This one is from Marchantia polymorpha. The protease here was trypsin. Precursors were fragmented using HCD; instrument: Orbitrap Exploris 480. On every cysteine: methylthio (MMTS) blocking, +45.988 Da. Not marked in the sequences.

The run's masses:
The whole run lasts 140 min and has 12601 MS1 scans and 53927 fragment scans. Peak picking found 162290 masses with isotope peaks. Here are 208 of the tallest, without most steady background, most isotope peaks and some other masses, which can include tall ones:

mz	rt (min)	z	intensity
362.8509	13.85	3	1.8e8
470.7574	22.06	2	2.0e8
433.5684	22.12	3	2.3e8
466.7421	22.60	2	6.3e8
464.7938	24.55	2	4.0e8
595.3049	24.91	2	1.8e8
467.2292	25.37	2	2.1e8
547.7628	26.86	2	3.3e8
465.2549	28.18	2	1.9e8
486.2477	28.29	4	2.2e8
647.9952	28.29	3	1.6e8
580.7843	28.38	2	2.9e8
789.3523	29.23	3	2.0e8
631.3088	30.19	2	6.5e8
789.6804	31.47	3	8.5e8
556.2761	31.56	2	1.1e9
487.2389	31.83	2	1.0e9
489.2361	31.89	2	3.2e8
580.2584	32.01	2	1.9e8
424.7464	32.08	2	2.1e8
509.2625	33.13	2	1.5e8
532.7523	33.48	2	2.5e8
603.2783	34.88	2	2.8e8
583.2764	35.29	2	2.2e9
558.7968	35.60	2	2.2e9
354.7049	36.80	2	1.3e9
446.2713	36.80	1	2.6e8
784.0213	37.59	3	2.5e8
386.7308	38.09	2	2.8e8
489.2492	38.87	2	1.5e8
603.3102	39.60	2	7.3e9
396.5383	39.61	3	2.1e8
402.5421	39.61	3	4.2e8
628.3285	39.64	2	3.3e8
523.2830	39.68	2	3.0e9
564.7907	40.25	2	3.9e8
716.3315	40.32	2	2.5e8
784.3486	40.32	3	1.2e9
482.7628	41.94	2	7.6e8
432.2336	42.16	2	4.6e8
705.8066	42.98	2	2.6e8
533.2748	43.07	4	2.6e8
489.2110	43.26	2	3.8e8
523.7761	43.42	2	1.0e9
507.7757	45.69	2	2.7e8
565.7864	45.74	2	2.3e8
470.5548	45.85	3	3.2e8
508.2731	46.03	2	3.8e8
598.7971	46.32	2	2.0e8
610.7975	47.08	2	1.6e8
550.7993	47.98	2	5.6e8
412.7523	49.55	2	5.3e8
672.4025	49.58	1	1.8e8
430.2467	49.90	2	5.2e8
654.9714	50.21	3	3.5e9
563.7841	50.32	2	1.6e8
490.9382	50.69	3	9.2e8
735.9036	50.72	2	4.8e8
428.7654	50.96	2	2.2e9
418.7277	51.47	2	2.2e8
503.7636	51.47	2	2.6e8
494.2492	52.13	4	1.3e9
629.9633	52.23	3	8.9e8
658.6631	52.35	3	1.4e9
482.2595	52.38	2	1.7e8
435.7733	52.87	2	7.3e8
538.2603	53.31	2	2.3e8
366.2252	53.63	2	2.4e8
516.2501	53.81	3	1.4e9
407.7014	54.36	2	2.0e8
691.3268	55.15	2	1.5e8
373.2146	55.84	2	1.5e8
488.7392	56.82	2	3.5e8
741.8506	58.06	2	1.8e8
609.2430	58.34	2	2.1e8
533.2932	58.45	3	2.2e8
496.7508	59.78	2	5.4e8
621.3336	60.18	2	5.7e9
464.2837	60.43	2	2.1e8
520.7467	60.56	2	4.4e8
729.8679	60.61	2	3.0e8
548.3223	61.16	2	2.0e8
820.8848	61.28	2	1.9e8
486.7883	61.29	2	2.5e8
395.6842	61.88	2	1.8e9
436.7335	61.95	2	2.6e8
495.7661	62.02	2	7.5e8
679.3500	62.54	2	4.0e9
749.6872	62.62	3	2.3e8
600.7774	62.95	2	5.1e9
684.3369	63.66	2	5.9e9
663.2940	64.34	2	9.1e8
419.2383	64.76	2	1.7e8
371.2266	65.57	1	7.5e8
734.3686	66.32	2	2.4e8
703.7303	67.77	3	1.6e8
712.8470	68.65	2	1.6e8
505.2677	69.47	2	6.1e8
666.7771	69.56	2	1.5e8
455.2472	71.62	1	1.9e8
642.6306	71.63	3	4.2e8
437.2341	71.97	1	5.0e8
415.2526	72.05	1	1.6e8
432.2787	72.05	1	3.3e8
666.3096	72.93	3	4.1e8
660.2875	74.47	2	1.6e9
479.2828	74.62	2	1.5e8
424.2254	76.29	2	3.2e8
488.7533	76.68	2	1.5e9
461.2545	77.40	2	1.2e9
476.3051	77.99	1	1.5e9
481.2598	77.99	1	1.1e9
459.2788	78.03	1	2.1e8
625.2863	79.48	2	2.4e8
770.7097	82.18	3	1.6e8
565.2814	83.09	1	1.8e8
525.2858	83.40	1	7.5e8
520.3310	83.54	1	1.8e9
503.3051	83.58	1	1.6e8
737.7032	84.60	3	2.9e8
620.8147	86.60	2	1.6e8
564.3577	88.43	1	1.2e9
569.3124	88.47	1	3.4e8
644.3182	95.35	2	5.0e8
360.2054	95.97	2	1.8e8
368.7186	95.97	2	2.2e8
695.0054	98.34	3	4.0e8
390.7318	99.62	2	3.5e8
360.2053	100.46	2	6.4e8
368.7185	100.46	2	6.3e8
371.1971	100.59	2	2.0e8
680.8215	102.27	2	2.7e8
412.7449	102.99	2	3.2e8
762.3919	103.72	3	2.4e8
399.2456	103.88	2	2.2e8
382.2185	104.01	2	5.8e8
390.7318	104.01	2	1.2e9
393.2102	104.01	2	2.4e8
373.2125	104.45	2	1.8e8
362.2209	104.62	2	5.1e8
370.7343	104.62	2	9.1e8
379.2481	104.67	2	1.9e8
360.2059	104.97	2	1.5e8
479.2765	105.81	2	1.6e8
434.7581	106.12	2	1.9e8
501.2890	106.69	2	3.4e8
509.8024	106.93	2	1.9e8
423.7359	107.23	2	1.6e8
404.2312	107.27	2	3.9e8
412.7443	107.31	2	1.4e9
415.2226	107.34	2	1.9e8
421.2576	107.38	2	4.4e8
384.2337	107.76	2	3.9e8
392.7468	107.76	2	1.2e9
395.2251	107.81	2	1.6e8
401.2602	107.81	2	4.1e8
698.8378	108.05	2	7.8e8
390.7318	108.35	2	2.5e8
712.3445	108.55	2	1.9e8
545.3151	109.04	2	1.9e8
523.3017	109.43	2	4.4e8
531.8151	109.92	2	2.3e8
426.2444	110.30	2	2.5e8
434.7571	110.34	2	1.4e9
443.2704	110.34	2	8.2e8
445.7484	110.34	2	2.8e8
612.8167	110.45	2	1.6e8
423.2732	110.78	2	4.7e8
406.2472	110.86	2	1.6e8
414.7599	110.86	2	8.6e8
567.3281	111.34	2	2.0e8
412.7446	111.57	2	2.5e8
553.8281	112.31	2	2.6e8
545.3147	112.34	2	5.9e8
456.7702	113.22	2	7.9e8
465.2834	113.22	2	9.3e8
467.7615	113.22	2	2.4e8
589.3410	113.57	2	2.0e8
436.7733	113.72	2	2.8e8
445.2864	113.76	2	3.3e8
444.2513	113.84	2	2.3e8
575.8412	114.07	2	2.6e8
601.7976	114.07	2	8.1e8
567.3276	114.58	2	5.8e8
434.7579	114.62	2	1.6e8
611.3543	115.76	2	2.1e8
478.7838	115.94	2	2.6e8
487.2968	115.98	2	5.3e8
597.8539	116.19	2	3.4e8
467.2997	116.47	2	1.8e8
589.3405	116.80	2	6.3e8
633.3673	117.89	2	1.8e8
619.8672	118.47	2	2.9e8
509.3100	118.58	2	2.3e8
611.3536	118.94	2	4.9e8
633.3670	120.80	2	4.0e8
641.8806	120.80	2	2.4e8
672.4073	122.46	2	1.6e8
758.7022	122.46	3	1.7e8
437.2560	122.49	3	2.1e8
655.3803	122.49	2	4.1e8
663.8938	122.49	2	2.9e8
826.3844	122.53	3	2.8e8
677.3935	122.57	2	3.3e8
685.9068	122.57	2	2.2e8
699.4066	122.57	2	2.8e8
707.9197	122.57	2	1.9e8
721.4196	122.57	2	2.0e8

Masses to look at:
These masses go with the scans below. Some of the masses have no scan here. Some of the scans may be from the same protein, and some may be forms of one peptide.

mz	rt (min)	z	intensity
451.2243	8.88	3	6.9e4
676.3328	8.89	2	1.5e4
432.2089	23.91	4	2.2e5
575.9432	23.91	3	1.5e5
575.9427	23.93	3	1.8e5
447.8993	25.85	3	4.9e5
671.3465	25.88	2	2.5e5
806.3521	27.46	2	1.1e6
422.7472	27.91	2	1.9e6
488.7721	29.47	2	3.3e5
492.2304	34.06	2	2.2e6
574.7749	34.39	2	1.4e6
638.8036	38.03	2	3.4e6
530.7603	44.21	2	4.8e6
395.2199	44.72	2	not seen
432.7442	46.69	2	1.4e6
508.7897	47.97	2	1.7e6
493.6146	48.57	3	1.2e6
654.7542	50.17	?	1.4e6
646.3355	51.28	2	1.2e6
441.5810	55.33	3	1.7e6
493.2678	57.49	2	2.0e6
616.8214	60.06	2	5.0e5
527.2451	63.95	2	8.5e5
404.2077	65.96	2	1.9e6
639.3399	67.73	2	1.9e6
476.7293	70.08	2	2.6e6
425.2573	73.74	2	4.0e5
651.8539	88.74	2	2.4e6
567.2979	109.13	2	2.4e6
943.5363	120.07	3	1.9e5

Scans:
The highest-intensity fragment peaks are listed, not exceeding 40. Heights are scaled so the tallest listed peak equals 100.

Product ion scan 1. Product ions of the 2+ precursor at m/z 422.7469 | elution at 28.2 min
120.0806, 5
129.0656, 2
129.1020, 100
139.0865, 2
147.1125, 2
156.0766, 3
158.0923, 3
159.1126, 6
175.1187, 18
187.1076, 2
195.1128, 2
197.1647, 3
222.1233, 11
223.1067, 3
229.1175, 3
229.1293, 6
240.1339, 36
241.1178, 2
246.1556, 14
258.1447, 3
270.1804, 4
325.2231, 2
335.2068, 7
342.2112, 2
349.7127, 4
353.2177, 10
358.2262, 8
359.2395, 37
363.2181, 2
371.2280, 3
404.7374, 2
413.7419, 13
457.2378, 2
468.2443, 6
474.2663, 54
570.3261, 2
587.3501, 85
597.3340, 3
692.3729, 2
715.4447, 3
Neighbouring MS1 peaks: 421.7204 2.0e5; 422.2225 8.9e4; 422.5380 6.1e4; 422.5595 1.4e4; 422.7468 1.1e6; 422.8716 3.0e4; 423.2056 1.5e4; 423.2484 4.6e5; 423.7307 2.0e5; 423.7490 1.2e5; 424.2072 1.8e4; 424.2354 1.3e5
Annotation:
175.1187: y1 +R
246.1556: y2 +A
359.2395: y3 +I
474.2663: y4 +D
587.3501: y5 +L
715.4447: y6 +K
358.2262: y6++
258.1447: b2 +EK
371.2280: b3 +L
158.0923: y1-NH3
229.1293: y2-NH3
342.2112: y3-NH3
457.2378: y4-NH3
570.3261: y5-NH3
349.7127: y6-NH3++
240.1339: b2-H2O
241.1178: b2-NH3
353.2177: b3-H2O
468.2443: b4-H2O
413.7419: precursor-H2O++
229.1175: internal LD
Sequences that fit:
- EKLDIAR [0.98]

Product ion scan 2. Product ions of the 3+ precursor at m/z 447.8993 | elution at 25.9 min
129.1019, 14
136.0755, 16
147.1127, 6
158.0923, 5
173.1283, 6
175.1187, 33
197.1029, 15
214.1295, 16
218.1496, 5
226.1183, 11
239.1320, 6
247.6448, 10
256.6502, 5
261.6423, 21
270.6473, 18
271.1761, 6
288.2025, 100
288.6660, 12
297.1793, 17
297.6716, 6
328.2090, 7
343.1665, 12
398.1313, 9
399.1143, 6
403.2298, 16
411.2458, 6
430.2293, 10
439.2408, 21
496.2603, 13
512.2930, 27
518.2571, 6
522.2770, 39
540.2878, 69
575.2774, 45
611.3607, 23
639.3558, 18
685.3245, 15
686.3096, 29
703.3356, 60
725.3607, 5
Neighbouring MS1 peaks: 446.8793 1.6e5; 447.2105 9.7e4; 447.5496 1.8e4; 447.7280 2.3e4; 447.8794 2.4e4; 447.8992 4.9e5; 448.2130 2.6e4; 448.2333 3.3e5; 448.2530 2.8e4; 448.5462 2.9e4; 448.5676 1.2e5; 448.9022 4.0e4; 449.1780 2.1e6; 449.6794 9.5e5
Annotation:
175.1187: y1 +R
288.2025: y2 +I
403.2298: y3 +D
518.2571: y4 +D
575.2774: y5 +G
703.3356: y6 +Q
214.1295: b2 +GR
439.2408: b4 +PQ
540.2878: b5 +T
270.6473: b5++
639.3558: b6 +V
158.0923: y1-NH3
271.1761: y2-NH3
685.3245: y6-H2O
686.3096: y6-NH3
343.1665: y6-H2O++
197.1029: b2-NH3
522.2770: b5-H2O
261.6423: b5-H2O++
411.2458: a4
512.2930: a5
611.3607: a6
226.1183: internal PQ
Sequences that fit:
- GRPQTVQGDDIR [0.99]

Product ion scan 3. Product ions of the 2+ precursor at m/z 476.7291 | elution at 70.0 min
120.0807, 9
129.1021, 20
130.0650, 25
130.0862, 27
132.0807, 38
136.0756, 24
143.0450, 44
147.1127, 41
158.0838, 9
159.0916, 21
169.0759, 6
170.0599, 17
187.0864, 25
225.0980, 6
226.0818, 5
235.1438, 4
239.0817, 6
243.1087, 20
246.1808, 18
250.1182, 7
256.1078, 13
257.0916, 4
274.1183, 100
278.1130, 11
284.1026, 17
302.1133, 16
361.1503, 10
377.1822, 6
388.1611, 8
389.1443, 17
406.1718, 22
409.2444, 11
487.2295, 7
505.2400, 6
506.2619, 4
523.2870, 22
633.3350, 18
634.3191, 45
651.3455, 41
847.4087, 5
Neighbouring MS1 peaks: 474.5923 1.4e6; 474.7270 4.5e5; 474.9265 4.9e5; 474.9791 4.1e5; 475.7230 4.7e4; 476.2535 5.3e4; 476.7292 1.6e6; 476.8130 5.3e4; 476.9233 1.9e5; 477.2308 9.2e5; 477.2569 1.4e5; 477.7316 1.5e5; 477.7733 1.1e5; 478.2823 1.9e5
Annotation:
147.1127: y1 +K
246.1808: y2 +V
409.2444: y3 +Y
523.2870: y4 +N
651.3455: y5 +Q
302.1133: b2 +DW
129.1021: y1-H2O
130.0862: y1-NH3
506.2619: y4-NH3
634.3191: y5-NH3
284.1026: b2-H2O
274.1183: a2
243.1087: internal QN
250.1182: internal NY-CO
278.1130: internal NY
377.1822: internal NYV
406.1718: internal QNY
505.2400: internal QNYV
136.0756: imm. Y
159.0916: imm. W
Sequences that fit:
- DWQNYVK [0.99]

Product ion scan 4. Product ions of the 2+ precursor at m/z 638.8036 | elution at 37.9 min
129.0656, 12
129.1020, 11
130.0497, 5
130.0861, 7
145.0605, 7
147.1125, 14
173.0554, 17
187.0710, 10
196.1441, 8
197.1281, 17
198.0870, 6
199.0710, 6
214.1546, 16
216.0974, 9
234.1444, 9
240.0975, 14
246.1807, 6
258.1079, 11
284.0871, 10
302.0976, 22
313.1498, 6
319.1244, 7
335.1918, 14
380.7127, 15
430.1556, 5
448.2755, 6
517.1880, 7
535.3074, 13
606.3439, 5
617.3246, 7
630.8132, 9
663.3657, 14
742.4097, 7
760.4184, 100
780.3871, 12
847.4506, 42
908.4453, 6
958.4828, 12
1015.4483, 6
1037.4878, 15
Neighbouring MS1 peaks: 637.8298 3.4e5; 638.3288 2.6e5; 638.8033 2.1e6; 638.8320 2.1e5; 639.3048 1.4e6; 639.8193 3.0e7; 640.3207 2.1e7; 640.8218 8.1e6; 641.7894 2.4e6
Annotation:
147.1125: y1 +K
234.1444: y2 +S
335.1918: y3 +T
448.2755: y4 +L
535.3074: y5 +S
606.3439: y6 +A
663.3657: y7 +G
760.4184: y8 +P
380.7127: y8++
847.4506: y9 +S
173.0554: b2 +DG
302.0976: b3 +E
430.1556: b4 +Q
517.1880: b5 +S
129.1020: y1-H2O
130.0861: y1-NH3
742.4097: y8-H2O
958.4828: y10-NH3
284.0871: b3-H2O
145.0605: a2
129.0656: internal GA
187.0710: internal GE
198.0870: internal QS-H2O
216.0974: internal QS
240.0975: internal EQ-H2O
258.1079: internal EQ
313.1498: internal QSP
Sequences that fit:
- DGEQSPGASLTSK [0.99]

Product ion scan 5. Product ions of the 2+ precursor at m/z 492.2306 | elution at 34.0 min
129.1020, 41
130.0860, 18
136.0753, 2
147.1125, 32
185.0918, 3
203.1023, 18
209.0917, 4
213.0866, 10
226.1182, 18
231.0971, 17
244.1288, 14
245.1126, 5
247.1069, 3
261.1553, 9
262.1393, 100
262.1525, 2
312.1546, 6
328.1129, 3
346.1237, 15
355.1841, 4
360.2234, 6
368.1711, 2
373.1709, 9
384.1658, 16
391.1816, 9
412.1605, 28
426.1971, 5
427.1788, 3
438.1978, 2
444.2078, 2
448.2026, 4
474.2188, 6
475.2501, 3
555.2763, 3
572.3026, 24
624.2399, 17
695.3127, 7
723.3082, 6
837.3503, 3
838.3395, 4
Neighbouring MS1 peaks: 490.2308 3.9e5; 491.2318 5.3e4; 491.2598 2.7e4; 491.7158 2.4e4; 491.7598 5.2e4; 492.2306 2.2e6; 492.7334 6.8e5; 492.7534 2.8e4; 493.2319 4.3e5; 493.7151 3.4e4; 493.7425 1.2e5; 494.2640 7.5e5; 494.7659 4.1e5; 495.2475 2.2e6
Annotation:
147.1125: y1 +K
261.1553: y2 +N
360.2234: y3 +V
475.2501: y4 +D
572.3026: y5 +P
355.1841: y6++ +H
412.1605: b3 +(-17.03)-QYH
624.2399: b5 +PD
723.3082: b6 +V
837.3503: b7 +N
129.1020: y1-H2O
130.0860: y1-NH3
244.1288: y2-NH3
555.2763: y5-NH3
247.1069: a2
384.1658: a3
695.3127: a6
312.1546: internal PDV
426.1971: internal PDVN
136.0753: imm. Y
Sequences that fit:
- (-17.03)-QYHPDVNK [0.99]

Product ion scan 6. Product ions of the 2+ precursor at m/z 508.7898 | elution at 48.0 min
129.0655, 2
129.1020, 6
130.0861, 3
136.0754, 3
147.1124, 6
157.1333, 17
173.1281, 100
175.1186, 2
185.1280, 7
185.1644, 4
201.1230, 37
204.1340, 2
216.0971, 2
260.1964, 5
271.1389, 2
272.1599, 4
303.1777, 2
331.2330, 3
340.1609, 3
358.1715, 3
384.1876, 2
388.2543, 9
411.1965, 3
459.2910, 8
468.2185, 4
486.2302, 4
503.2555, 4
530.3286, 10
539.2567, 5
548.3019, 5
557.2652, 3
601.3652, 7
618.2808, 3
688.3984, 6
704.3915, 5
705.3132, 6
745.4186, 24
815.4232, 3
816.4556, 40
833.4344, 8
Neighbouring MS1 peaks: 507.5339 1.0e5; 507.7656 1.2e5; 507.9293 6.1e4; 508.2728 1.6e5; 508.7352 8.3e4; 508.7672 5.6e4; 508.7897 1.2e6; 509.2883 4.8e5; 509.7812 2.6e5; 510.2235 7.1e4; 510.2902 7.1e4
Annotation:
147.1124: y1 +K
260.1964: y2 +L
331.2330: y3 +A
388.2543: y4 +G
459.2910: y5 +A
530.3286: y6 +A
601.3652: y7 +A
688.3984: y8 +S
745.4186: y9 +G
816.4556: y10 +A
201.1230: b2 +SL
272.1599: b3 +A
129.1020: y1-H2O
130.0861: y1-NH3
173.1281: a2
129.0655: internal AG
157.1333: internal LA-CO
185.1280: internal LA
216.0971: internal AGS
271.1389: internal AAAG
Sequences that fit:
- SLAGSAAAGALK [0.99]

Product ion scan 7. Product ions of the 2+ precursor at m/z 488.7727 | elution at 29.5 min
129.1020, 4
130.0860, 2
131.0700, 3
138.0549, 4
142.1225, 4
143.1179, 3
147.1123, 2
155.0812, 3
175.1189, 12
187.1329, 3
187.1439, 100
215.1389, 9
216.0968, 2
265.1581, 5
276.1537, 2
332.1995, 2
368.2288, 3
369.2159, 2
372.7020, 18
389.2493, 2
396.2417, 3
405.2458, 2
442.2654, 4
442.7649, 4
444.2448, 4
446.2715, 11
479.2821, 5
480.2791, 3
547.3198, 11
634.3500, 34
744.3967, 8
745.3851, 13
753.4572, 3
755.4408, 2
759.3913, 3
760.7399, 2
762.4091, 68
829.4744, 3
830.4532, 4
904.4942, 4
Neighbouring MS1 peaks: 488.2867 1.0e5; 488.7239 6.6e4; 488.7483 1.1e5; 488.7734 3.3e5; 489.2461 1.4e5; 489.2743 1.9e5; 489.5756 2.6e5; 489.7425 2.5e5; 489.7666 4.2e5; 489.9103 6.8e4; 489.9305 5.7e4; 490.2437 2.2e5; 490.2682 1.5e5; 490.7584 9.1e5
Annotation:
175.1189: y1 +R
389.2493: y3 +TI
446.2715: y4 +G
547.3198: y5 +T
634.3500: y6 +S
762.4091: y7 +Q
215.1389: b2 +TI
265.1581: y5-H2O++
744.3967: y7-H2O
745.3851: y7-NH3
372.7020: y7-H2O++
187.1439: a2
216.0968: internal QS
Sequences that fit:
- TIQSTGTIR [0.99]

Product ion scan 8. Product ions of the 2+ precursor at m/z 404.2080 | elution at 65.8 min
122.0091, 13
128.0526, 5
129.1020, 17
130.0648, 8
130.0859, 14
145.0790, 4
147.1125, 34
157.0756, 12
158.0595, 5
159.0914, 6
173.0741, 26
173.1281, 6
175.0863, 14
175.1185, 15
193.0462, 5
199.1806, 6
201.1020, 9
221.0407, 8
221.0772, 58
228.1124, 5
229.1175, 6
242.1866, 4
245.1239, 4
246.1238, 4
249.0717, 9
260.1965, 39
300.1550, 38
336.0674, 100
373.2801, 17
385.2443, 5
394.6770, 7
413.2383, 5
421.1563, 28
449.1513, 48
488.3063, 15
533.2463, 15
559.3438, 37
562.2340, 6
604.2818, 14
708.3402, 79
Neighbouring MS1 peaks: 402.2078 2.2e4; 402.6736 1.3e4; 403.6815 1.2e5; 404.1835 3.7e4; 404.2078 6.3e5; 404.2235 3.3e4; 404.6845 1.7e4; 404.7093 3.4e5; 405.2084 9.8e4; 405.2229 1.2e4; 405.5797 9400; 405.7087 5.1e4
Annotation:
147.1125: y1 +K
260.1965: y2 +I
373.2801: y3 +L
488.3063: y4 +D
559.3438: y5 +A
708.3402: y6 +C
249.0717: b2 +VC
129.1020: y1-H2O
130.0859: y1-NH3
242.1866: y2-H2O
221.0772: a2
193.0462: internal CA-CO
221.0407: internal CA
229.1175: internal DL
300.1550: internal ADL
336.0674: internal CAD
413.2383: internal ADLI
449.1513: internal CADL
Sequences that fit:
- VCADLIK [0.99]

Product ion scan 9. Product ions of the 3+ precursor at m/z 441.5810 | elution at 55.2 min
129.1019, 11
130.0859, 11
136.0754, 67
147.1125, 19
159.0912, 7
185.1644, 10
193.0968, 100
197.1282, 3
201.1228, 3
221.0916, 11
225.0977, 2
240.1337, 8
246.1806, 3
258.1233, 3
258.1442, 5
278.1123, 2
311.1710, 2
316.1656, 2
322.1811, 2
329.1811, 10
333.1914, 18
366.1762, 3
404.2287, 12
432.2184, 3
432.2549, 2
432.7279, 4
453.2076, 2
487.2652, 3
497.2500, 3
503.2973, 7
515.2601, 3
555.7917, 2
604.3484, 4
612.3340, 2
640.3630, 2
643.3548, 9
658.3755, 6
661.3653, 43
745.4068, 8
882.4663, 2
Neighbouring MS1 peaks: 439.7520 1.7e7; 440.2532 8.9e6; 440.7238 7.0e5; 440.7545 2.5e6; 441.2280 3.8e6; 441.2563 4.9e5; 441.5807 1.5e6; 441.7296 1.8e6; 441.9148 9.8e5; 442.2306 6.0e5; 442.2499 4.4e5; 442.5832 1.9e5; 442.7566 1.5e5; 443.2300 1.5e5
Annotation:
147.1125: y1 +K
246.1806: y2 +V
658.3755: y6
745.4068: y7 +S
882.4663: y8 +H
555.7917: y10++ +DL
612.3340: y11++ +I
129.1019: y1-H2O
130.0859: y1-NH3
640.3630: y6-H2O
432.7279: y8-H2O++
185.1644: a2
Sequences that fit:
- VIDLHSPSEVVK [0.99]

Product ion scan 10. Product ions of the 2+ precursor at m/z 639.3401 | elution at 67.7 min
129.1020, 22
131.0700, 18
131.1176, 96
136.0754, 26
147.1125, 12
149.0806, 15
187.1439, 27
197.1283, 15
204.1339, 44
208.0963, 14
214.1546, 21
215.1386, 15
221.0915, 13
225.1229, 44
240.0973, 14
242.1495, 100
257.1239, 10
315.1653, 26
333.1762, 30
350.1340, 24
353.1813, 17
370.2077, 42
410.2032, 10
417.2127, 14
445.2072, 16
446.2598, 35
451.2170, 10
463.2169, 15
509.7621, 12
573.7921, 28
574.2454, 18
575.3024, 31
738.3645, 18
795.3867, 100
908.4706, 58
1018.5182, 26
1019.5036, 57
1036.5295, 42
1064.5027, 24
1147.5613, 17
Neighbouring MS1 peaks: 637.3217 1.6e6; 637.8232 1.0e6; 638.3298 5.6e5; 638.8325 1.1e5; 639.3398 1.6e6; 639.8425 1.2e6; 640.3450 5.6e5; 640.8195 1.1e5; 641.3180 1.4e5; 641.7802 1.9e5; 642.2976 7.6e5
Annotation:
147.1125: y1 +K
204.1339: y2 +G
333.1762: y3 +E
446.2598: y4 +L
575.3024: y5 +E
738.3645: y6 +Y
795.3867: y7 +G
908.4706: y8 +L
1036.5295: y9 +Q
242.1495: b2 +LQ
370.2077: b3 +Q
129.1020: y1-H2O
315.1653: y3-H2O
1018.5182: y9-H2O
1019.5036: y9-NH3
509.7621: y9-H2O++
1147.5613: y10-NH3
573.7921: y10-H2O++
225.1229: b2-NH3
353.1813: b3-NH3
214.1546: a2
221.0915: internal GY
257.1239: internal QQ
350.1340: internal GYE
463.2169: internal LGYE
136.0754: imm. Y
Sequences that fit:
- LQQLGYELEGK [0.99]

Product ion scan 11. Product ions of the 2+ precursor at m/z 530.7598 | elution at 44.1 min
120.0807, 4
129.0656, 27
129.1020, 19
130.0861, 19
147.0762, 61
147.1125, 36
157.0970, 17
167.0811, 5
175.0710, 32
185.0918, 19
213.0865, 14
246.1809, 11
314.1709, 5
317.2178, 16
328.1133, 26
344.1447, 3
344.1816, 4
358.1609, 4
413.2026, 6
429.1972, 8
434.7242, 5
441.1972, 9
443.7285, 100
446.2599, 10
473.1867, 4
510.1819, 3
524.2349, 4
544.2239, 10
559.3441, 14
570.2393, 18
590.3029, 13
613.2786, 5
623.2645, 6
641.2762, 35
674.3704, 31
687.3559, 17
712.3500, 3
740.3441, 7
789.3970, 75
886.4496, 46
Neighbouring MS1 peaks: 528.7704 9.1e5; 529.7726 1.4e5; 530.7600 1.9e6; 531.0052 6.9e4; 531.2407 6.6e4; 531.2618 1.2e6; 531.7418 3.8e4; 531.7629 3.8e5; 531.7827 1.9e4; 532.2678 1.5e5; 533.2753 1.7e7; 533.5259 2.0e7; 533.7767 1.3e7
Annotation:
147.1125: y1 +K
246.1809: y2 +V
317.2178: y3 +A
446.2599: y4 +E
559.3441: y5 +L
674.3704: y6 +D
789.3970: y7 +D
886.4496: y8 +P
443.7285: y8++
175.0710: b2 +SS
129.1020: y1-H2O
130.0861: y1-NH3
434.7242: y8-H2O++
147.0762: a2
157.0970: internal SP-CO
167.0811: internal SP-H2O
185.0918: internal SP
213.0865: internal PD
314.1709: internal LEA
328.1133: internal PDD
344.1447: internal DDL
358.1609: internal DLE
429.1972: internal DLEA
441.1972: internal PDDL
473.1867: internal DDLE
570.2393: internal PDDLE
641.2762: internal PDDLEA
Sequences that fit:
- SSPDDLEAVK [0.99]

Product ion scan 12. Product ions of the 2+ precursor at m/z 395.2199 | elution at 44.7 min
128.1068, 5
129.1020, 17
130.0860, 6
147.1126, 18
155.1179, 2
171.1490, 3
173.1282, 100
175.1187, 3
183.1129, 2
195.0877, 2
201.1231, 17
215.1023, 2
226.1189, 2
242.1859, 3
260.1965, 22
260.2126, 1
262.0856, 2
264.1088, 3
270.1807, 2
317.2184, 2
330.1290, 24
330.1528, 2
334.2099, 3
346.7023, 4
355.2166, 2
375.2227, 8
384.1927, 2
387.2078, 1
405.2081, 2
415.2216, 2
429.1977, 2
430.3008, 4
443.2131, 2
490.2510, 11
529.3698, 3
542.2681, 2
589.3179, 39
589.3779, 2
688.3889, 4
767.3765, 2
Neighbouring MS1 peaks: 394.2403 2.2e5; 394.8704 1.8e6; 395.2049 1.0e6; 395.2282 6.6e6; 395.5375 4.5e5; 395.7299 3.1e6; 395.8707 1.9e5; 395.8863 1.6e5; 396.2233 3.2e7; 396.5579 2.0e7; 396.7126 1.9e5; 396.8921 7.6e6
Annotation:
147.1126: y1 +K
260.1965: y2 +L
375.2227: y3 +D
490.2510: y4 +D
589.3179: y5 +V
688.3889: y6 +V
201.1231: b2 +TV
415.2216: b4 +VD
129.1020: y1-H2O
130.0860: y1-NH3
242.1859: y2-H2O
183.1129: b2-H2O
173.1282: a2
215.1023: internal VD
330.1290: internal VDD
429.1977: internal VVDD
443.2131: internal VDDL
Sequences that fit:
- TVVDDLK [0.99]

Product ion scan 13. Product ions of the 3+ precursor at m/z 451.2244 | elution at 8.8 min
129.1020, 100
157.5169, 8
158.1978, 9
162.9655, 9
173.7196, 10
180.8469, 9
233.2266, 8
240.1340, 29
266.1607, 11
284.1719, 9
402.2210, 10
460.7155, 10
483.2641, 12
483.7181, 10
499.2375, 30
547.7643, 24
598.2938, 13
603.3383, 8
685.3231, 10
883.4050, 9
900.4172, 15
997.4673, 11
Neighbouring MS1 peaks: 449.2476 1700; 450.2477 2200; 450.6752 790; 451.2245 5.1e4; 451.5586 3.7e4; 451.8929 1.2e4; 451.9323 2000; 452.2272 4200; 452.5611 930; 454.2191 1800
Annotation:
284.1719: y2 +HK
483.2641: y4 +QA
598.2938: y5 +D
685.3231: y6 +S
900.4172: y9 +GGT
547.7643: y11++ +PP
997.4673: b10
499.2375: b10++
129.1020: y1-H2O
266.1607: y2-H2O
883.4050: y9-NH3
240.1340: b2-H2O
Sequences that fit:
- EKPPGGTSDQAHK [0.99]

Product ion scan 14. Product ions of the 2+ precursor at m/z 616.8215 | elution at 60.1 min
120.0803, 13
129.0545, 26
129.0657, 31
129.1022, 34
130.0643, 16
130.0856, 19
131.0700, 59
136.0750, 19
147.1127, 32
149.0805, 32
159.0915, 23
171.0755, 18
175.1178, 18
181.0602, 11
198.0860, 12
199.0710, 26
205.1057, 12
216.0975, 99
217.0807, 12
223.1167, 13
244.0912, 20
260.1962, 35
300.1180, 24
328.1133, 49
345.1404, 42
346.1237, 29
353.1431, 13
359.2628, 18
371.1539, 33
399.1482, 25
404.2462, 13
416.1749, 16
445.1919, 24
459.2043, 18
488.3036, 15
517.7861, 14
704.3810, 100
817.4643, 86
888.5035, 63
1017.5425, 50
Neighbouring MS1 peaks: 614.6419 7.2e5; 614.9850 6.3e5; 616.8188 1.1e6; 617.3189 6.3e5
Annotation:
147.1127: y1 +K
260.1962: y2 +L
359.2628: y3 +V
488.3036: y4 +E
704.3810: y6 +SE
817.4643: y7 +L
888.5035: y8 +A
1017.5425: y9 +E
216.0975: b2 +TN
345.1404: b3 +E
416.1749: b4 +A
129.1022: y1-H2O
130.0856: y1-NH3
198.0860: b2-H2O
199.0710: b2-NH3
328.1133: b3-NH3
399.1482: b4-NH3
217.0807: internal SE
244.0912: internal NE
346.1237: internal SEE
445.1919: internal SEEV
459.2043: internal LSEE
Sequences that fit:
- TNEALSEEVLK [0.99]

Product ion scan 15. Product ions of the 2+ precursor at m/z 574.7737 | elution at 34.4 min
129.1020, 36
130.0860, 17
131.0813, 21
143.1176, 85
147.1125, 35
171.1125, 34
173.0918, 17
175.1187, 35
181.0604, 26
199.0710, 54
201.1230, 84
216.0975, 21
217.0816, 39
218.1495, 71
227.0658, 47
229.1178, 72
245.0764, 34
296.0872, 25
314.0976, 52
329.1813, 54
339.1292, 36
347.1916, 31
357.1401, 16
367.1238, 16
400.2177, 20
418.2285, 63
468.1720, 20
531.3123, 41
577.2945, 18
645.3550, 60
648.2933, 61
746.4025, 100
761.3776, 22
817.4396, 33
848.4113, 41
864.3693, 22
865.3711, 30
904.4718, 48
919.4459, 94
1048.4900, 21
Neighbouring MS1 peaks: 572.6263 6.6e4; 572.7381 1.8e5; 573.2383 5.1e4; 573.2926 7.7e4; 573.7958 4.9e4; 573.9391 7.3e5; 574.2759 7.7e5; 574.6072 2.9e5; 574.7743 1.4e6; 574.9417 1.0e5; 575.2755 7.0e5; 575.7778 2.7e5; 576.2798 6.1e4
Annotation:
147.1125: y1 +K
218.1495: y2 +A
347.1916: y3 +E
418.2285: y4 +A
531.3123: y5 +L
645.3550: y6 +N
746.4025: y7 +T
817.4396: y8 +A
904.4718: y9 +S
245.0764: b2 +ED
129.1020: y1-H2O
130.0860: y1-NH3
201.1230: y2-NH3
329.1813: y3-H2O
400.2177: y4-H2O
227.0658: b2-H2O
314.0976: b3-H2O
217.0816: a2
173.0918: internal AT
216.0975: internal TN
Sequences that fit:
- EDSATNLAEAK [0.99]
Apparently also in the isolation window: VEASLSQEER, charge 2, m/z 574.28; its peaks: y1 175.1187, b2 229.1178, y5 648.2933, y6 761.3776, y7 848.4113, y8 919.4459, y9 1048.4900

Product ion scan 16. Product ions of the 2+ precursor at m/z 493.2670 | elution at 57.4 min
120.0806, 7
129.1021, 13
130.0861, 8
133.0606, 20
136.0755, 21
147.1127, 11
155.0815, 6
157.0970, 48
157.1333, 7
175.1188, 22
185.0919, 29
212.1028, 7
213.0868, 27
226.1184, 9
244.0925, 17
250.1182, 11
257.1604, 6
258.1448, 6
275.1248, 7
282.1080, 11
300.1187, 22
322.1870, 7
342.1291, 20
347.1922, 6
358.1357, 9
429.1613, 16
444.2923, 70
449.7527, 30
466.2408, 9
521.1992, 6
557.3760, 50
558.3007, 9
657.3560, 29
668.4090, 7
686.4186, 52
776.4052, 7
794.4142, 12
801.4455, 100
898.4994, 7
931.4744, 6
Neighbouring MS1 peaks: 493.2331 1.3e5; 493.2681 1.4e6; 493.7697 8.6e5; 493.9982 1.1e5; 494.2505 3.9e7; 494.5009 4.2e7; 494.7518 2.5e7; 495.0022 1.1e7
Annotation:
175.1188: y1 +R
444.2923: y4 +GLV
557.3760: y5 +I
686.4186: y6 +E
801.4455: y7 +D
898.4994: y8 +P
449.7527: y8++
185.0919: b2 +SP
300.1187: b3 +D
429.1613: b4 +E
257.1604: y2-NH3
668.4090: y6-H2O
282.1080: b3-H2O
157.0970: a2
213.0868: internal PD
342.1291: internal PDE
Sequences that fit:
- SPDEIGLVR [0.99]

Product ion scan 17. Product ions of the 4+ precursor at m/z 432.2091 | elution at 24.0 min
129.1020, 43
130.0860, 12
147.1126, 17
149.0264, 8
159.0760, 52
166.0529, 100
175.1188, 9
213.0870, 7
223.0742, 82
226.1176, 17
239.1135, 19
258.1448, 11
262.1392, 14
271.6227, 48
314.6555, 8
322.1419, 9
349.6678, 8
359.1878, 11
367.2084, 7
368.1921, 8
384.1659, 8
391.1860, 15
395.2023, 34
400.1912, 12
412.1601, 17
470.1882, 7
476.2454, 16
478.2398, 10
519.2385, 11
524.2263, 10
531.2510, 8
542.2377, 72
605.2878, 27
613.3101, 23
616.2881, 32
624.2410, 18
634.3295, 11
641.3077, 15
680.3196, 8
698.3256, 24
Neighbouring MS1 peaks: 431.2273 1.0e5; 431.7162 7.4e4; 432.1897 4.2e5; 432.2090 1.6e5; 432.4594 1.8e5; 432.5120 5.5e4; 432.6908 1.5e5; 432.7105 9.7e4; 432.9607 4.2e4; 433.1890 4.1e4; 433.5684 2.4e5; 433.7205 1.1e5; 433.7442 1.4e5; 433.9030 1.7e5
Annotation:
147.1126: y1 +K
262.1392: y2 +D
391.1860: y3 +E
519.2385: y5 +GA
616.2881: y6 +P
129.1020: y1-H2O
130.0860: y1-NH3
412.1601: b3-NH3
624.2410: b5-NH3
Sequences that fit:
- QYHPDVNKQPGAEDK [0.90]

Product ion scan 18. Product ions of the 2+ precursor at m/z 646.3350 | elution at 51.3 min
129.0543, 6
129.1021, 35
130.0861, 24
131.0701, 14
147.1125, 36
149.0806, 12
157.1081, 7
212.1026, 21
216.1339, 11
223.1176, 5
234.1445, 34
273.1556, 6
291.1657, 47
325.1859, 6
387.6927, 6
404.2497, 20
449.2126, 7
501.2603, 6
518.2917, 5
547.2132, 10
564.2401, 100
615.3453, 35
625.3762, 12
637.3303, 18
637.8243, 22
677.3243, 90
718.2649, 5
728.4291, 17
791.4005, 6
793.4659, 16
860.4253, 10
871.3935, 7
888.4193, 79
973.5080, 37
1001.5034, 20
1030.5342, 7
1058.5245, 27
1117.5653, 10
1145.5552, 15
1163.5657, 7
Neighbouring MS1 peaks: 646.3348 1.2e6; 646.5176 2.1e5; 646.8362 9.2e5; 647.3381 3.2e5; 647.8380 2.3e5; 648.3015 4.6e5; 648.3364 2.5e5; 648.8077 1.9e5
Annotation:
147.1125: y1 +K
234.1445: y2 +S
291.1657: y3 +G
404.2497: y4 +L
518.2917: y5 +N
615.3453: y6 +P
728.4291: y7 +I
449.2126: b3 +RYE
564.2401: b4 +D
677.3243: b5 +I
387.6927: b6++ +P
888.4193: b7 +N
1001.5034: b8 +L
501.2603: b8++
1058.5245: b9 +G
1145.5552: b10 +S
129.1021: y1-H2O
130.0861: y1-NH3
216.1339: y2-H2O
273.1556: y3-H2O
547.2132: b4-NH3
871.3935: b7-NH3
860.4253: a7
973.5080: a8
1030.5342: a9
1117.5653: a10
637.3303: precursor-H2O++
637.8243: precursor-NH3++
212.1026: internal PN
325.1859: internal IPN
Sequences that fit:
- RYEDIPNLGSK [0.99]

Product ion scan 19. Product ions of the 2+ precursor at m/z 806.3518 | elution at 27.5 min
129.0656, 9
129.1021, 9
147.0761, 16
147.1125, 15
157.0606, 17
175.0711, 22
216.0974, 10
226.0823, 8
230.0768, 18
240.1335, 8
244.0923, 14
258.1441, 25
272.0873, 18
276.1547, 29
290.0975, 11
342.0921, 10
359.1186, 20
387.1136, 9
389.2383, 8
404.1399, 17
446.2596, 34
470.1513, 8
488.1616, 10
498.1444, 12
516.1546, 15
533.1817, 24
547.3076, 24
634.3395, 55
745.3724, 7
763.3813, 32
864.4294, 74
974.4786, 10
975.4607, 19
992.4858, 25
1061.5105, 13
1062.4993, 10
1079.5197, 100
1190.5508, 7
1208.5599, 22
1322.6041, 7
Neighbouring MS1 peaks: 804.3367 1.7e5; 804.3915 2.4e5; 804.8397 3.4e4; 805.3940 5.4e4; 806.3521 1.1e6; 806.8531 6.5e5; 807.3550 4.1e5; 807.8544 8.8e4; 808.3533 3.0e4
Annotation:
147.1125: y1 +K
276.1547: y2 +E
389.2383: y3 +I
446.2596: y4 +G
547.3076: y5 +T
634.3395: y6 +S
763.3813: y7 +E
864.4294: y8 +T
992.4858: y9 +Q
1079.5197: y10 +S
1208.5599: y11 +E
1322.6041: y12 +N
175.0711: b2 +SS
290.0975: b3 +D
404.1399: b4 +N
533.1817: b5 +E
129.1021: y1-H2O
258.1441: y2-H2O
745.3724: y7-H2O
974.4786: y9-H2O
975.4607: y9-NH3
1061.5105: y10-H2O
1062.4993: y10-NH3
1190.5508: y11-H2O
157.0606: b2-H2O
272.0873: b3-H2O
387.1136: b4-NH3
516.1546: b5-NH3
147.0761: a2
216.0974: internal SQ
226.0823: internal NE-H2O
230.0768: internal DN
244.0923: internal NE
359.1186: internal DNE
Sequences that fit:
- SSDNESQTESTGIEK [0.99]

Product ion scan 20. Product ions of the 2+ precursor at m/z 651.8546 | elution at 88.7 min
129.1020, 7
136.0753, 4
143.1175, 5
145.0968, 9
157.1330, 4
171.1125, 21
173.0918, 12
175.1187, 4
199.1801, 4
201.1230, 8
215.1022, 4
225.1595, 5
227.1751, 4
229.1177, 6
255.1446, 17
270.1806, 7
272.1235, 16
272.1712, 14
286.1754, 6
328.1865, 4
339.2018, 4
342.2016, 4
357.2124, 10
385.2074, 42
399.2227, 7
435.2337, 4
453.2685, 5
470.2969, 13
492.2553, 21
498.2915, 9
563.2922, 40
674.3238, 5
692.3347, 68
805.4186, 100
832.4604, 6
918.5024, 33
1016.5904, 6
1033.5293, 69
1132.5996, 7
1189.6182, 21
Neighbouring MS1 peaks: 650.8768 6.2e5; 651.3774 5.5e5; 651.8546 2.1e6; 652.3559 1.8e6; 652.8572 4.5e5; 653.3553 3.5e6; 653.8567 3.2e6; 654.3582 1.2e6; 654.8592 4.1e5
Annotation:
175.1187: y1 +R
272.1712: y2 +P
435.2337: y3 +Y
492.2553: y4 +G
563.2922: y5 +A
692.3347: y6 +E
805.4186: y7 +I
918.5024: y8 +I
1033.5293: y9 +D
1132.5996: y10 +V
1189.6182: y11 +G
171.1125: b2 +LG
270.1806: b3 +V
385.2074: b4 +D
498.2915: b5 +I
255.1446: y2-NH3
674.3238: y6-H2O
143.1175: a2
357.2124: a4
470.2969: a5
199.1801: internal II-CO
201.1230: internal DI-CO
215.1022: internal VD
227.1751: internal II
229.1177: internal DI
272.1235: internal GVD
328.1865: internal VDI
342.2016: internal DII
136.0753: imm. Y
Sequences that fit:
- LGVDIIEAGYPR [0.99]

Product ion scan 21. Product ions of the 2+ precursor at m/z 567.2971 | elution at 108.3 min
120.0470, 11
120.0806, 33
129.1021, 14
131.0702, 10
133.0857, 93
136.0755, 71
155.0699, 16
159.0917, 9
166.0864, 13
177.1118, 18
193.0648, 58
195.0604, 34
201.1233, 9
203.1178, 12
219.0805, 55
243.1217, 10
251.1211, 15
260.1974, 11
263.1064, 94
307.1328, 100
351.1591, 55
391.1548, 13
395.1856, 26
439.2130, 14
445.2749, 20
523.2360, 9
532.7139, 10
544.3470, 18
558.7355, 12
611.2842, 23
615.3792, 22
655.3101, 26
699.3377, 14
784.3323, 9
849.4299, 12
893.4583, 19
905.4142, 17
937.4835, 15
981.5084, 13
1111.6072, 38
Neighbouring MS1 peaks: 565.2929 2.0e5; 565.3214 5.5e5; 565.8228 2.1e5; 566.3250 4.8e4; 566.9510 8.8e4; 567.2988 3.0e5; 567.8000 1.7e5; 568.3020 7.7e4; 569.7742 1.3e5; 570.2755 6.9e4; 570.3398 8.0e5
Annotation: no ion series assigned
Sequences that fit: no peptide assigned

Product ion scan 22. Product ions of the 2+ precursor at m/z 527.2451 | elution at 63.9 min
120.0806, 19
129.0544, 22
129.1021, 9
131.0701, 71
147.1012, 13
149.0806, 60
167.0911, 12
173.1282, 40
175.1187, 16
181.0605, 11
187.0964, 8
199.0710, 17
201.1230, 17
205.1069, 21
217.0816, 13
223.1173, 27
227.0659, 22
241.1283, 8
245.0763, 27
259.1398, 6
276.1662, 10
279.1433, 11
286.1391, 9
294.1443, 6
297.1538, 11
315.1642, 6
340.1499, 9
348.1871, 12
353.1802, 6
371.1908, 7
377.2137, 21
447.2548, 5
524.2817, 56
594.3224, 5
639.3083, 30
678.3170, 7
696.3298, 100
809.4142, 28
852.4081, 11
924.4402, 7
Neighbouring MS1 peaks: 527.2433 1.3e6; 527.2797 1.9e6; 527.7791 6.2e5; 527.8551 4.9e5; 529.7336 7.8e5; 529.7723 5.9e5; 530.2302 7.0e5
Annotation:
175.1187: y1 +R
276.1662: y2 +T
377.2137: y3 +T
524.2817: y4 +F
639.3083: y5 +D
696.3298: y6 +G
809.4142: y7 +L
924.4402: y8 +D
245.0763: b2 +ED
259.1398: y2-NH3
678.3170: y6-H2O
227.0659: b2-H2O
340.1499: b3-H2O
217.0816: a2
286.1391: internal DLG
120.0806: imm. F
Sequences that fit:
- EDLGDFTTR [0.99]

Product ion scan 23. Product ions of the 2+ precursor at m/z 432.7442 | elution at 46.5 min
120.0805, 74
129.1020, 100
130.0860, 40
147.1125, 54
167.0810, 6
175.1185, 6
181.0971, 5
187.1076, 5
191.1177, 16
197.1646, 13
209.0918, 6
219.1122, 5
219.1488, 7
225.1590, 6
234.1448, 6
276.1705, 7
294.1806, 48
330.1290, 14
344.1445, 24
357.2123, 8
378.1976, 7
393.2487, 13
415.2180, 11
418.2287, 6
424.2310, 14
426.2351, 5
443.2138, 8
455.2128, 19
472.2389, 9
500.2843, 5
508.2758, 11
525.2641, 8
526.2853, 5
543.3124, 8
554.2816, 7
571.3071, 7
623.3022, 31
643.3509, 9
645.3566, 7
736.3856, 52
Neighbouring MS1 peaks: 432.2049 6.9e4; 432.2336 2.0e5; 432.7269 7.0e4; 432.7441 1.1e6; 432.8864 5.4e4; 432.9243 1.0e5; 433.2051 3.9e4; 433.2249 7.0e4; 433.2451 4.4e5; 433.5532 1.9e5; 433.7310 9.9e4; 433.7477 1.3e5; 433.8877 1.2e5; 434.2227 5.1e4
Annotation:
147.1125: y1 +K
294.1806: y2 +F
393.2487: y3 +V
508.2758: y4 +D
623.3022: y5 +D
736.3856: y6 +L
357.2123: b3 +KLD
472.2389: b4 +D
571.3071: b5 +V
129.1020: y1-H2O
130.0860: y1-NH3
276.1705: y2-H2O
225.1590: b2-NH3
455.2128: b4-NH3
554.2816: b5-NH3
543.3124: a5
424.2310: precursor-NH3++
330.1290: internal DDV
344.1445: internal LDD
443.2138: internal LDDV
120.0805: imm. F
Sequences that fit:
- KLDDVFK [0.99]

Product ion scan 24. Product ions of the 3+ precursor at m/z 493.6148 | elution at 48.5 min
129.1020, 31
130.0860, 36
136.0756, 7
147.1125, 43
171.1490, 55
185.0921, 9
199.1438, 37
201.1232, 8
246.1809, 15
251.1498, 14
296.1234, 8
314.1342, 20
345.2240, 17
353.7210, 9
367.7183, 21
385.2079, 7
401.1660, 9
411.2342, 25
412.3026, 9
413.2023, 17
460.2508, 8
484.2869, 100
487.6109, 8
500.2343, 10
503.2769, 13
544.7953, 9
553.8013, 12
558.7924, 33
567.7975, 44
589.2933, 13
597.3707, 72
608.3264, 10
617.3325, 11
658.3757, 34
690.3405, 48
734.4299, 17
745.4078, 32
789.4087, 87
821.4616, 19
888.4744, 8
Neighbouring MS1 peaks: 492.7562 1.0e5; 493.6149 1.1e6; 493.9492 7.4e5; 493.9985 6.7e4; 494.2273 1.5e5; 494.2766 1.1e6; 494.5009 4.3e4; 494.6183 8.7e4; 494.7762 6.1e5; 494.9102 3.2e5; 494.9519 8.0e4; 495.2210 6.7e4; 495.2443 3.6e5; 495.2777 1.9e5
Against scan 9, the neutral mass is about 156.10 Da heavier. The peaks in common include that scan's y1, y2, y6 and y7.
Annotation:
147.1125: y1 +K
246.1809: y2 +V
658.3757: y6
745.4078: y7 +S
484.2869: b4
597.3707: b5 +L
734.4299: b6 +H
367.7183: b6++
821.4616: b7 +S
411.2342: b7++
503.2769: b9++ +PS
567.7975: b10++ +E
617.3325: b11++ +V
129.1020: y1-H2O
130.0860: y1-NH3
558.7924: b10-H2O++
608.3264: b11-H2O++
487.6109: precursor-H2O+++
185.0921: internal SP
251.1498: internal LH
296.1234: internal PSE-H2O
314.1342: internal PSE
401.1660: internal SPSE
413.2023: internal PSEV
Sequences that fit:
- RVIDLHSPSEVVK [0.99]
Apparently also in the isolation window: VVVTEDIGR, charge 2, m/z 494.28; its peaks: b2 199.1438, y3 345.2240, y4 460.2508, y5 589.2933, y6 690.3405, y7 789.4087, y8 888.4744

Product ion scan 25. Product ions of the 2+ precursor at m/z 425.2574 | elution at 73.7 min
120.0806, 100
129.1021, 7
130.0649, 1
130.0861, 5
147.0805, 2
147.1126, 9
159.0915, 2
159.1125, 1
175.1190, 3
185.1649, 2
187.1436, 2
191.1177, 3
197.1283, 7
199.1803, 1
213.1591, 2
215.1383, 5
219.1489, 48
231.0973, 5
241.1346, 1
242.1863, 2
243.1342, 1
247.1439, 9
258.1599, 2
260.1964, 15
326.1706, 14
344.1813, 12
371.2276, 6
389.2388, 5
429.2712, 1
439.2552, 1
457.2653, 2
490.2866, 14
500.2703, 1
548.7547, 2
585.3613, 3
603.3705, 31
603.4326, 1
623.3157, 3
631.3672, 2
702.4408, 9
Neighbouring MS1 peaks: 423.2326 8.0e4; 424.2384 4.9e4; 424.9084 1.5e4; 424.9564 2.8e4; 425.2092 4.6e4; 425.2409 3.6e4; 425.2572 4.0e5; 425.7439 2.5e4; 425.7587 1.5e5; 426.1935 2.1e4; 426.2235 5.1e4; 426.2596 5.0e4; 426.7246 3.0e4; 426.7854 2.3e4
Annotation:
147.1126: y1 +K
260.1964: y2 +L
389.2388: y3 +E
490.2866: y4 +T
603.3705: y5 +L
702.4408: y6 +V
247.1439: b2 +FV
129.1021: y1-H2O
130.0861: y1-NH3
242.1863: y2-H2O
371.2276: y3-H2O
585.3613: y5-H2O
219.1489: a2
185.1649: internal VL-CO
187.1436: internal LT-CO
197.1283: internal LT-H2O
213.1591: internal VL
215.1383: internal LT
231.0973: internal TE
243.1342: internal EL
326.1706: internal LTE-H2O
344.1813: internal LTE
457.2653: internal LTEL
120.0806: imm. F
Sequences that fit:
- FVLTELK [0.99]

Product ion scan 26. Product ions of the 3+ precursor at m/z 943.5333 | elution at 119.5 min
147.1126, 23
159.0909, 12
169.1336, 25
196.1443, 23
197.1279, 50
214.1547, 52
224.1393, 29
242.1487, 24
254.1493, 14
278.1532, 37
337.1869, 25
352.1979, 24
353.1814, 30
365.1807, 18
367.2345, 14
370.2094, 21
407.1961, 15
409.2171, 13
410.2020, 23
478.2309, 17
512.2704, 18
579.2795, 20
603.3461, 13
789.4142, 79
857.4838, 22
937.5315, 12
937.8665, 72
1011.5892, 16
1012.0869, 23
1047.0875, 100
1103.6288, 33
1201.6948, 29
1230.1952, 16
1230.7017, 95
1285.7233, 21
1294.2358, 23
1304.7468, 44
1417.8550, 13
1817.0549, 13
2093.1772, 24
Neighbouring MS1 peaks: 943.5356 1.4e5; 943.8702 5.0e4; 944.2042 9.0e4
Annotation:
147.1126: y1 +K
278.1532: y2 +M
407.1961: y3 +E
478.2309: y4 +A
579.2795: y5 +T
789.4142: y7 +PI
2093.1772: y19
1047.0875: y19++
1103.6288: y20++ +L
1201.6948: y22++ +PV
1230.1952: y23++ +G
1294.2358: y24++ +Q
242.1487: b2 +QL
370.2094: b3 +Q
1285.7233: y24-NH3++
224.1393: b2-H2O
352.1979: b3-H2O
353.1814: b3-NH3
409.2171: b4-H2O
410.2020: b4-NH3
1011.5892: b19-H2O++
1012.0869: b19-NH3++
214.1547: a2
937.5315: precursor-H2O+++
937.8665: precursor-NH3+++
169.1336: internal PV-CO
197.1279: internal PV
254.1493: internal GPV
367.2345: internal GPVL
512.2704: internal PITAE
Sequences that fit:
- QLQGPVLPIISERPAVELVPITAEMK [0.90]

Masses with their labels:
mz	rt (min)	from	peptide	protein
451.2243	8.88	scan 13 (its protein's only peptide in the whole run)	EKPPGGTSDQAHK	S1 motif domain-containing protein (A0A176VE59) (rests on one peptide)
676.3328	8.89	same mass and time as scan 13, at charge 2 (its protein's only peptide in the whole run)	EKPPGGTSDQAHK	S1 motif domain-containing protein (A0A176VE59) (rests on one peptide)
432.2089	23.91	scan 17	QYHPDVNKQPGAEDK	J domain-containing protein (A0A2R6X8E2)
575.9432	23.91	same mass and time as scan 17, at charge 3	QYHPDVNKQPGAEDK	J domain-containing protein (A0A2R6X8E2)
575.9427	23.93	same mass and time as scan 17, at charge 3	QYHPDVNKQPGAEDK	J domain-containing protein (A0A2R6X8E2)
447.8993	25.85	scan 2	GRPQTVQGDDIR	J domain-containing protein (A0A2R6X8E2)
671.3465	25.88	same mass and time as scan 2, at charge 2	GRPQTVQGDDIR	J domain-containing protein (A0A2R6X8E2)
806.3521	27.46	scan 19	SSDNESQTESTGIEK	J domain-containing protein (A0A2R6X8E2)
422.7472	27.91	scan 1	EKLDIAR	2-isopropylmalate synthase (A0A176WL07)
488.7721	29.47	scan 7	TIQSTGTIR	non-specific serine/threonine protein kinase (A0A176WQP5)
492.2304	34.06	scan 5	(-17.03)-QYHPDVNK	J domain-containing protein (A0A2R6X8E2)
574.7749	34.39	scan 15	EDSATNLAEAK	non-specific serine/threonine protein kinase (A0A176WQP5)
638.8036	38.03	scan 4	DGEQSPGASLTSK	2-isopropylmalate synthase (A0A176WL07)
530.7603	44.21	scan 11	SSPDDLEAVK	2-isopropylmalate synthase (A0A176WL07)
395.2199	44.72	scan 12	TVVDDLK	FYVE-type domain-containing protein (A0AAF6ATW1)
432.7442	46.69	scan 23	KLDDVFK	2-isopropylmalate synthase (A0A176WL07)
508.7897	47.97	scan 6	SLAGSAAAGALK	J domain-containing protein (A0A2R6X8E2)
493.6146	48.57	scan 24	RVIDLHSPSEVVK	Small ribosomal subunit protein uS10 domain-containing protein (A0A176W3L7)
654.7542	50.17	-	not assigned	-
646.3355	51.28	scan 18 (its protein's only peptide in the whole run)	RYEDIPNLGSK	Complex III subunit 9 (A0AAF6BVU0) (rests on one peptide)
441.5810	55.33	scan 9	VIDLHSPSEVVK	Small ribosomal subunit protein uS10 domain-containing protein (A0A176W3L7)
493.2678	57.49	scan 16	SPDEIGLVR	2-isopropylmalate synthase (A0A176WL07)
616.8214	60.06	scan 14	TNEALSEEVLK	FYVE-type domain-containing protein (A0AAF6ATW1)
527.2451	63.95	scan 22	EDLGDFTTR	GYF domain-containing protein (A0A176VRI1)
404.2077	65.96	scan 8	VCADLIK	Small ribosomal subunit protein uS10 domain-containing protein (A0A176W3L7)
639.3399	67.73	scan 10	LQQLGYELEGK	2-isopropylmalate synthase (A0A176WL07)
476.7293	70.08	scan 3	DWQNYVK	60S ribosomal protein L13 (A0A176VM06)
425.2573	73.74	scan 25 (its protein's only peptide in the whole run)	FVLTELK	Bifunctional inhibitor/plant lipid transfer protein/seed storage helical domain-containing protein (A0AAF6BVF1) (rests on one peptide)
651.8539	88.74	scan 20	LGVDIIEAGYPR	2-isopropylmalate synthase (A0A176WL07)
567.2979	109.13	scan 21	not assigned	-
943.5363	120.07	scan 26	QLQGPVLPIISERPAVELVPITAEMK	60S ribosomal protein L13 (A0A176VM06)

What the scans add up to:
- Scans 1, 4, 10, 11, 16, 20 and 23: 7 peptides of 2-isopropylmalate synthase (AXG93_1200s1730, A0A176WL07). These scans cover residues 108-127, 132-153, 420-428 and 449-466 of its 643 residues.
- Scans 2, 5, 6, 17 and 19: 5 peptides of J domain-containing protein (MARPO_0030s0106, A0A2R6X8E2). These scans cover residues 179-193, 274-285, 557-571 and 583-594 of its 600 residues.
- Scans 3 and 26: 2 peptides of 60S ribosomal protein L13 (AXG93_891s1000, A0A176VM06). These scans cover residues 16-22 and 148-173 of its 208 residues.
- Scans 7 and 15: 2 peptides of non-specific serine/threonine protein kinase (AXG93_2587s1440, A0A176WQP5). These scans cover residues 425-433 and 607-617 of its 828 residues.
- Scans 8, 9 and 24: 3 peptides of Small ribosomal subunit protein uS10 domain-containing protein (AXG93_4009s1220, A0A176W3L7). These scans cover residues 40-46 and 92-104 of its 126 residues.
- Scans 12 and 14: 2 peptides of FYVE-type domain-containing protein (Mp_1g24610, A0AAF6ATW1). These scans cover residues 877-883 and 885-895 of its 1177 residues.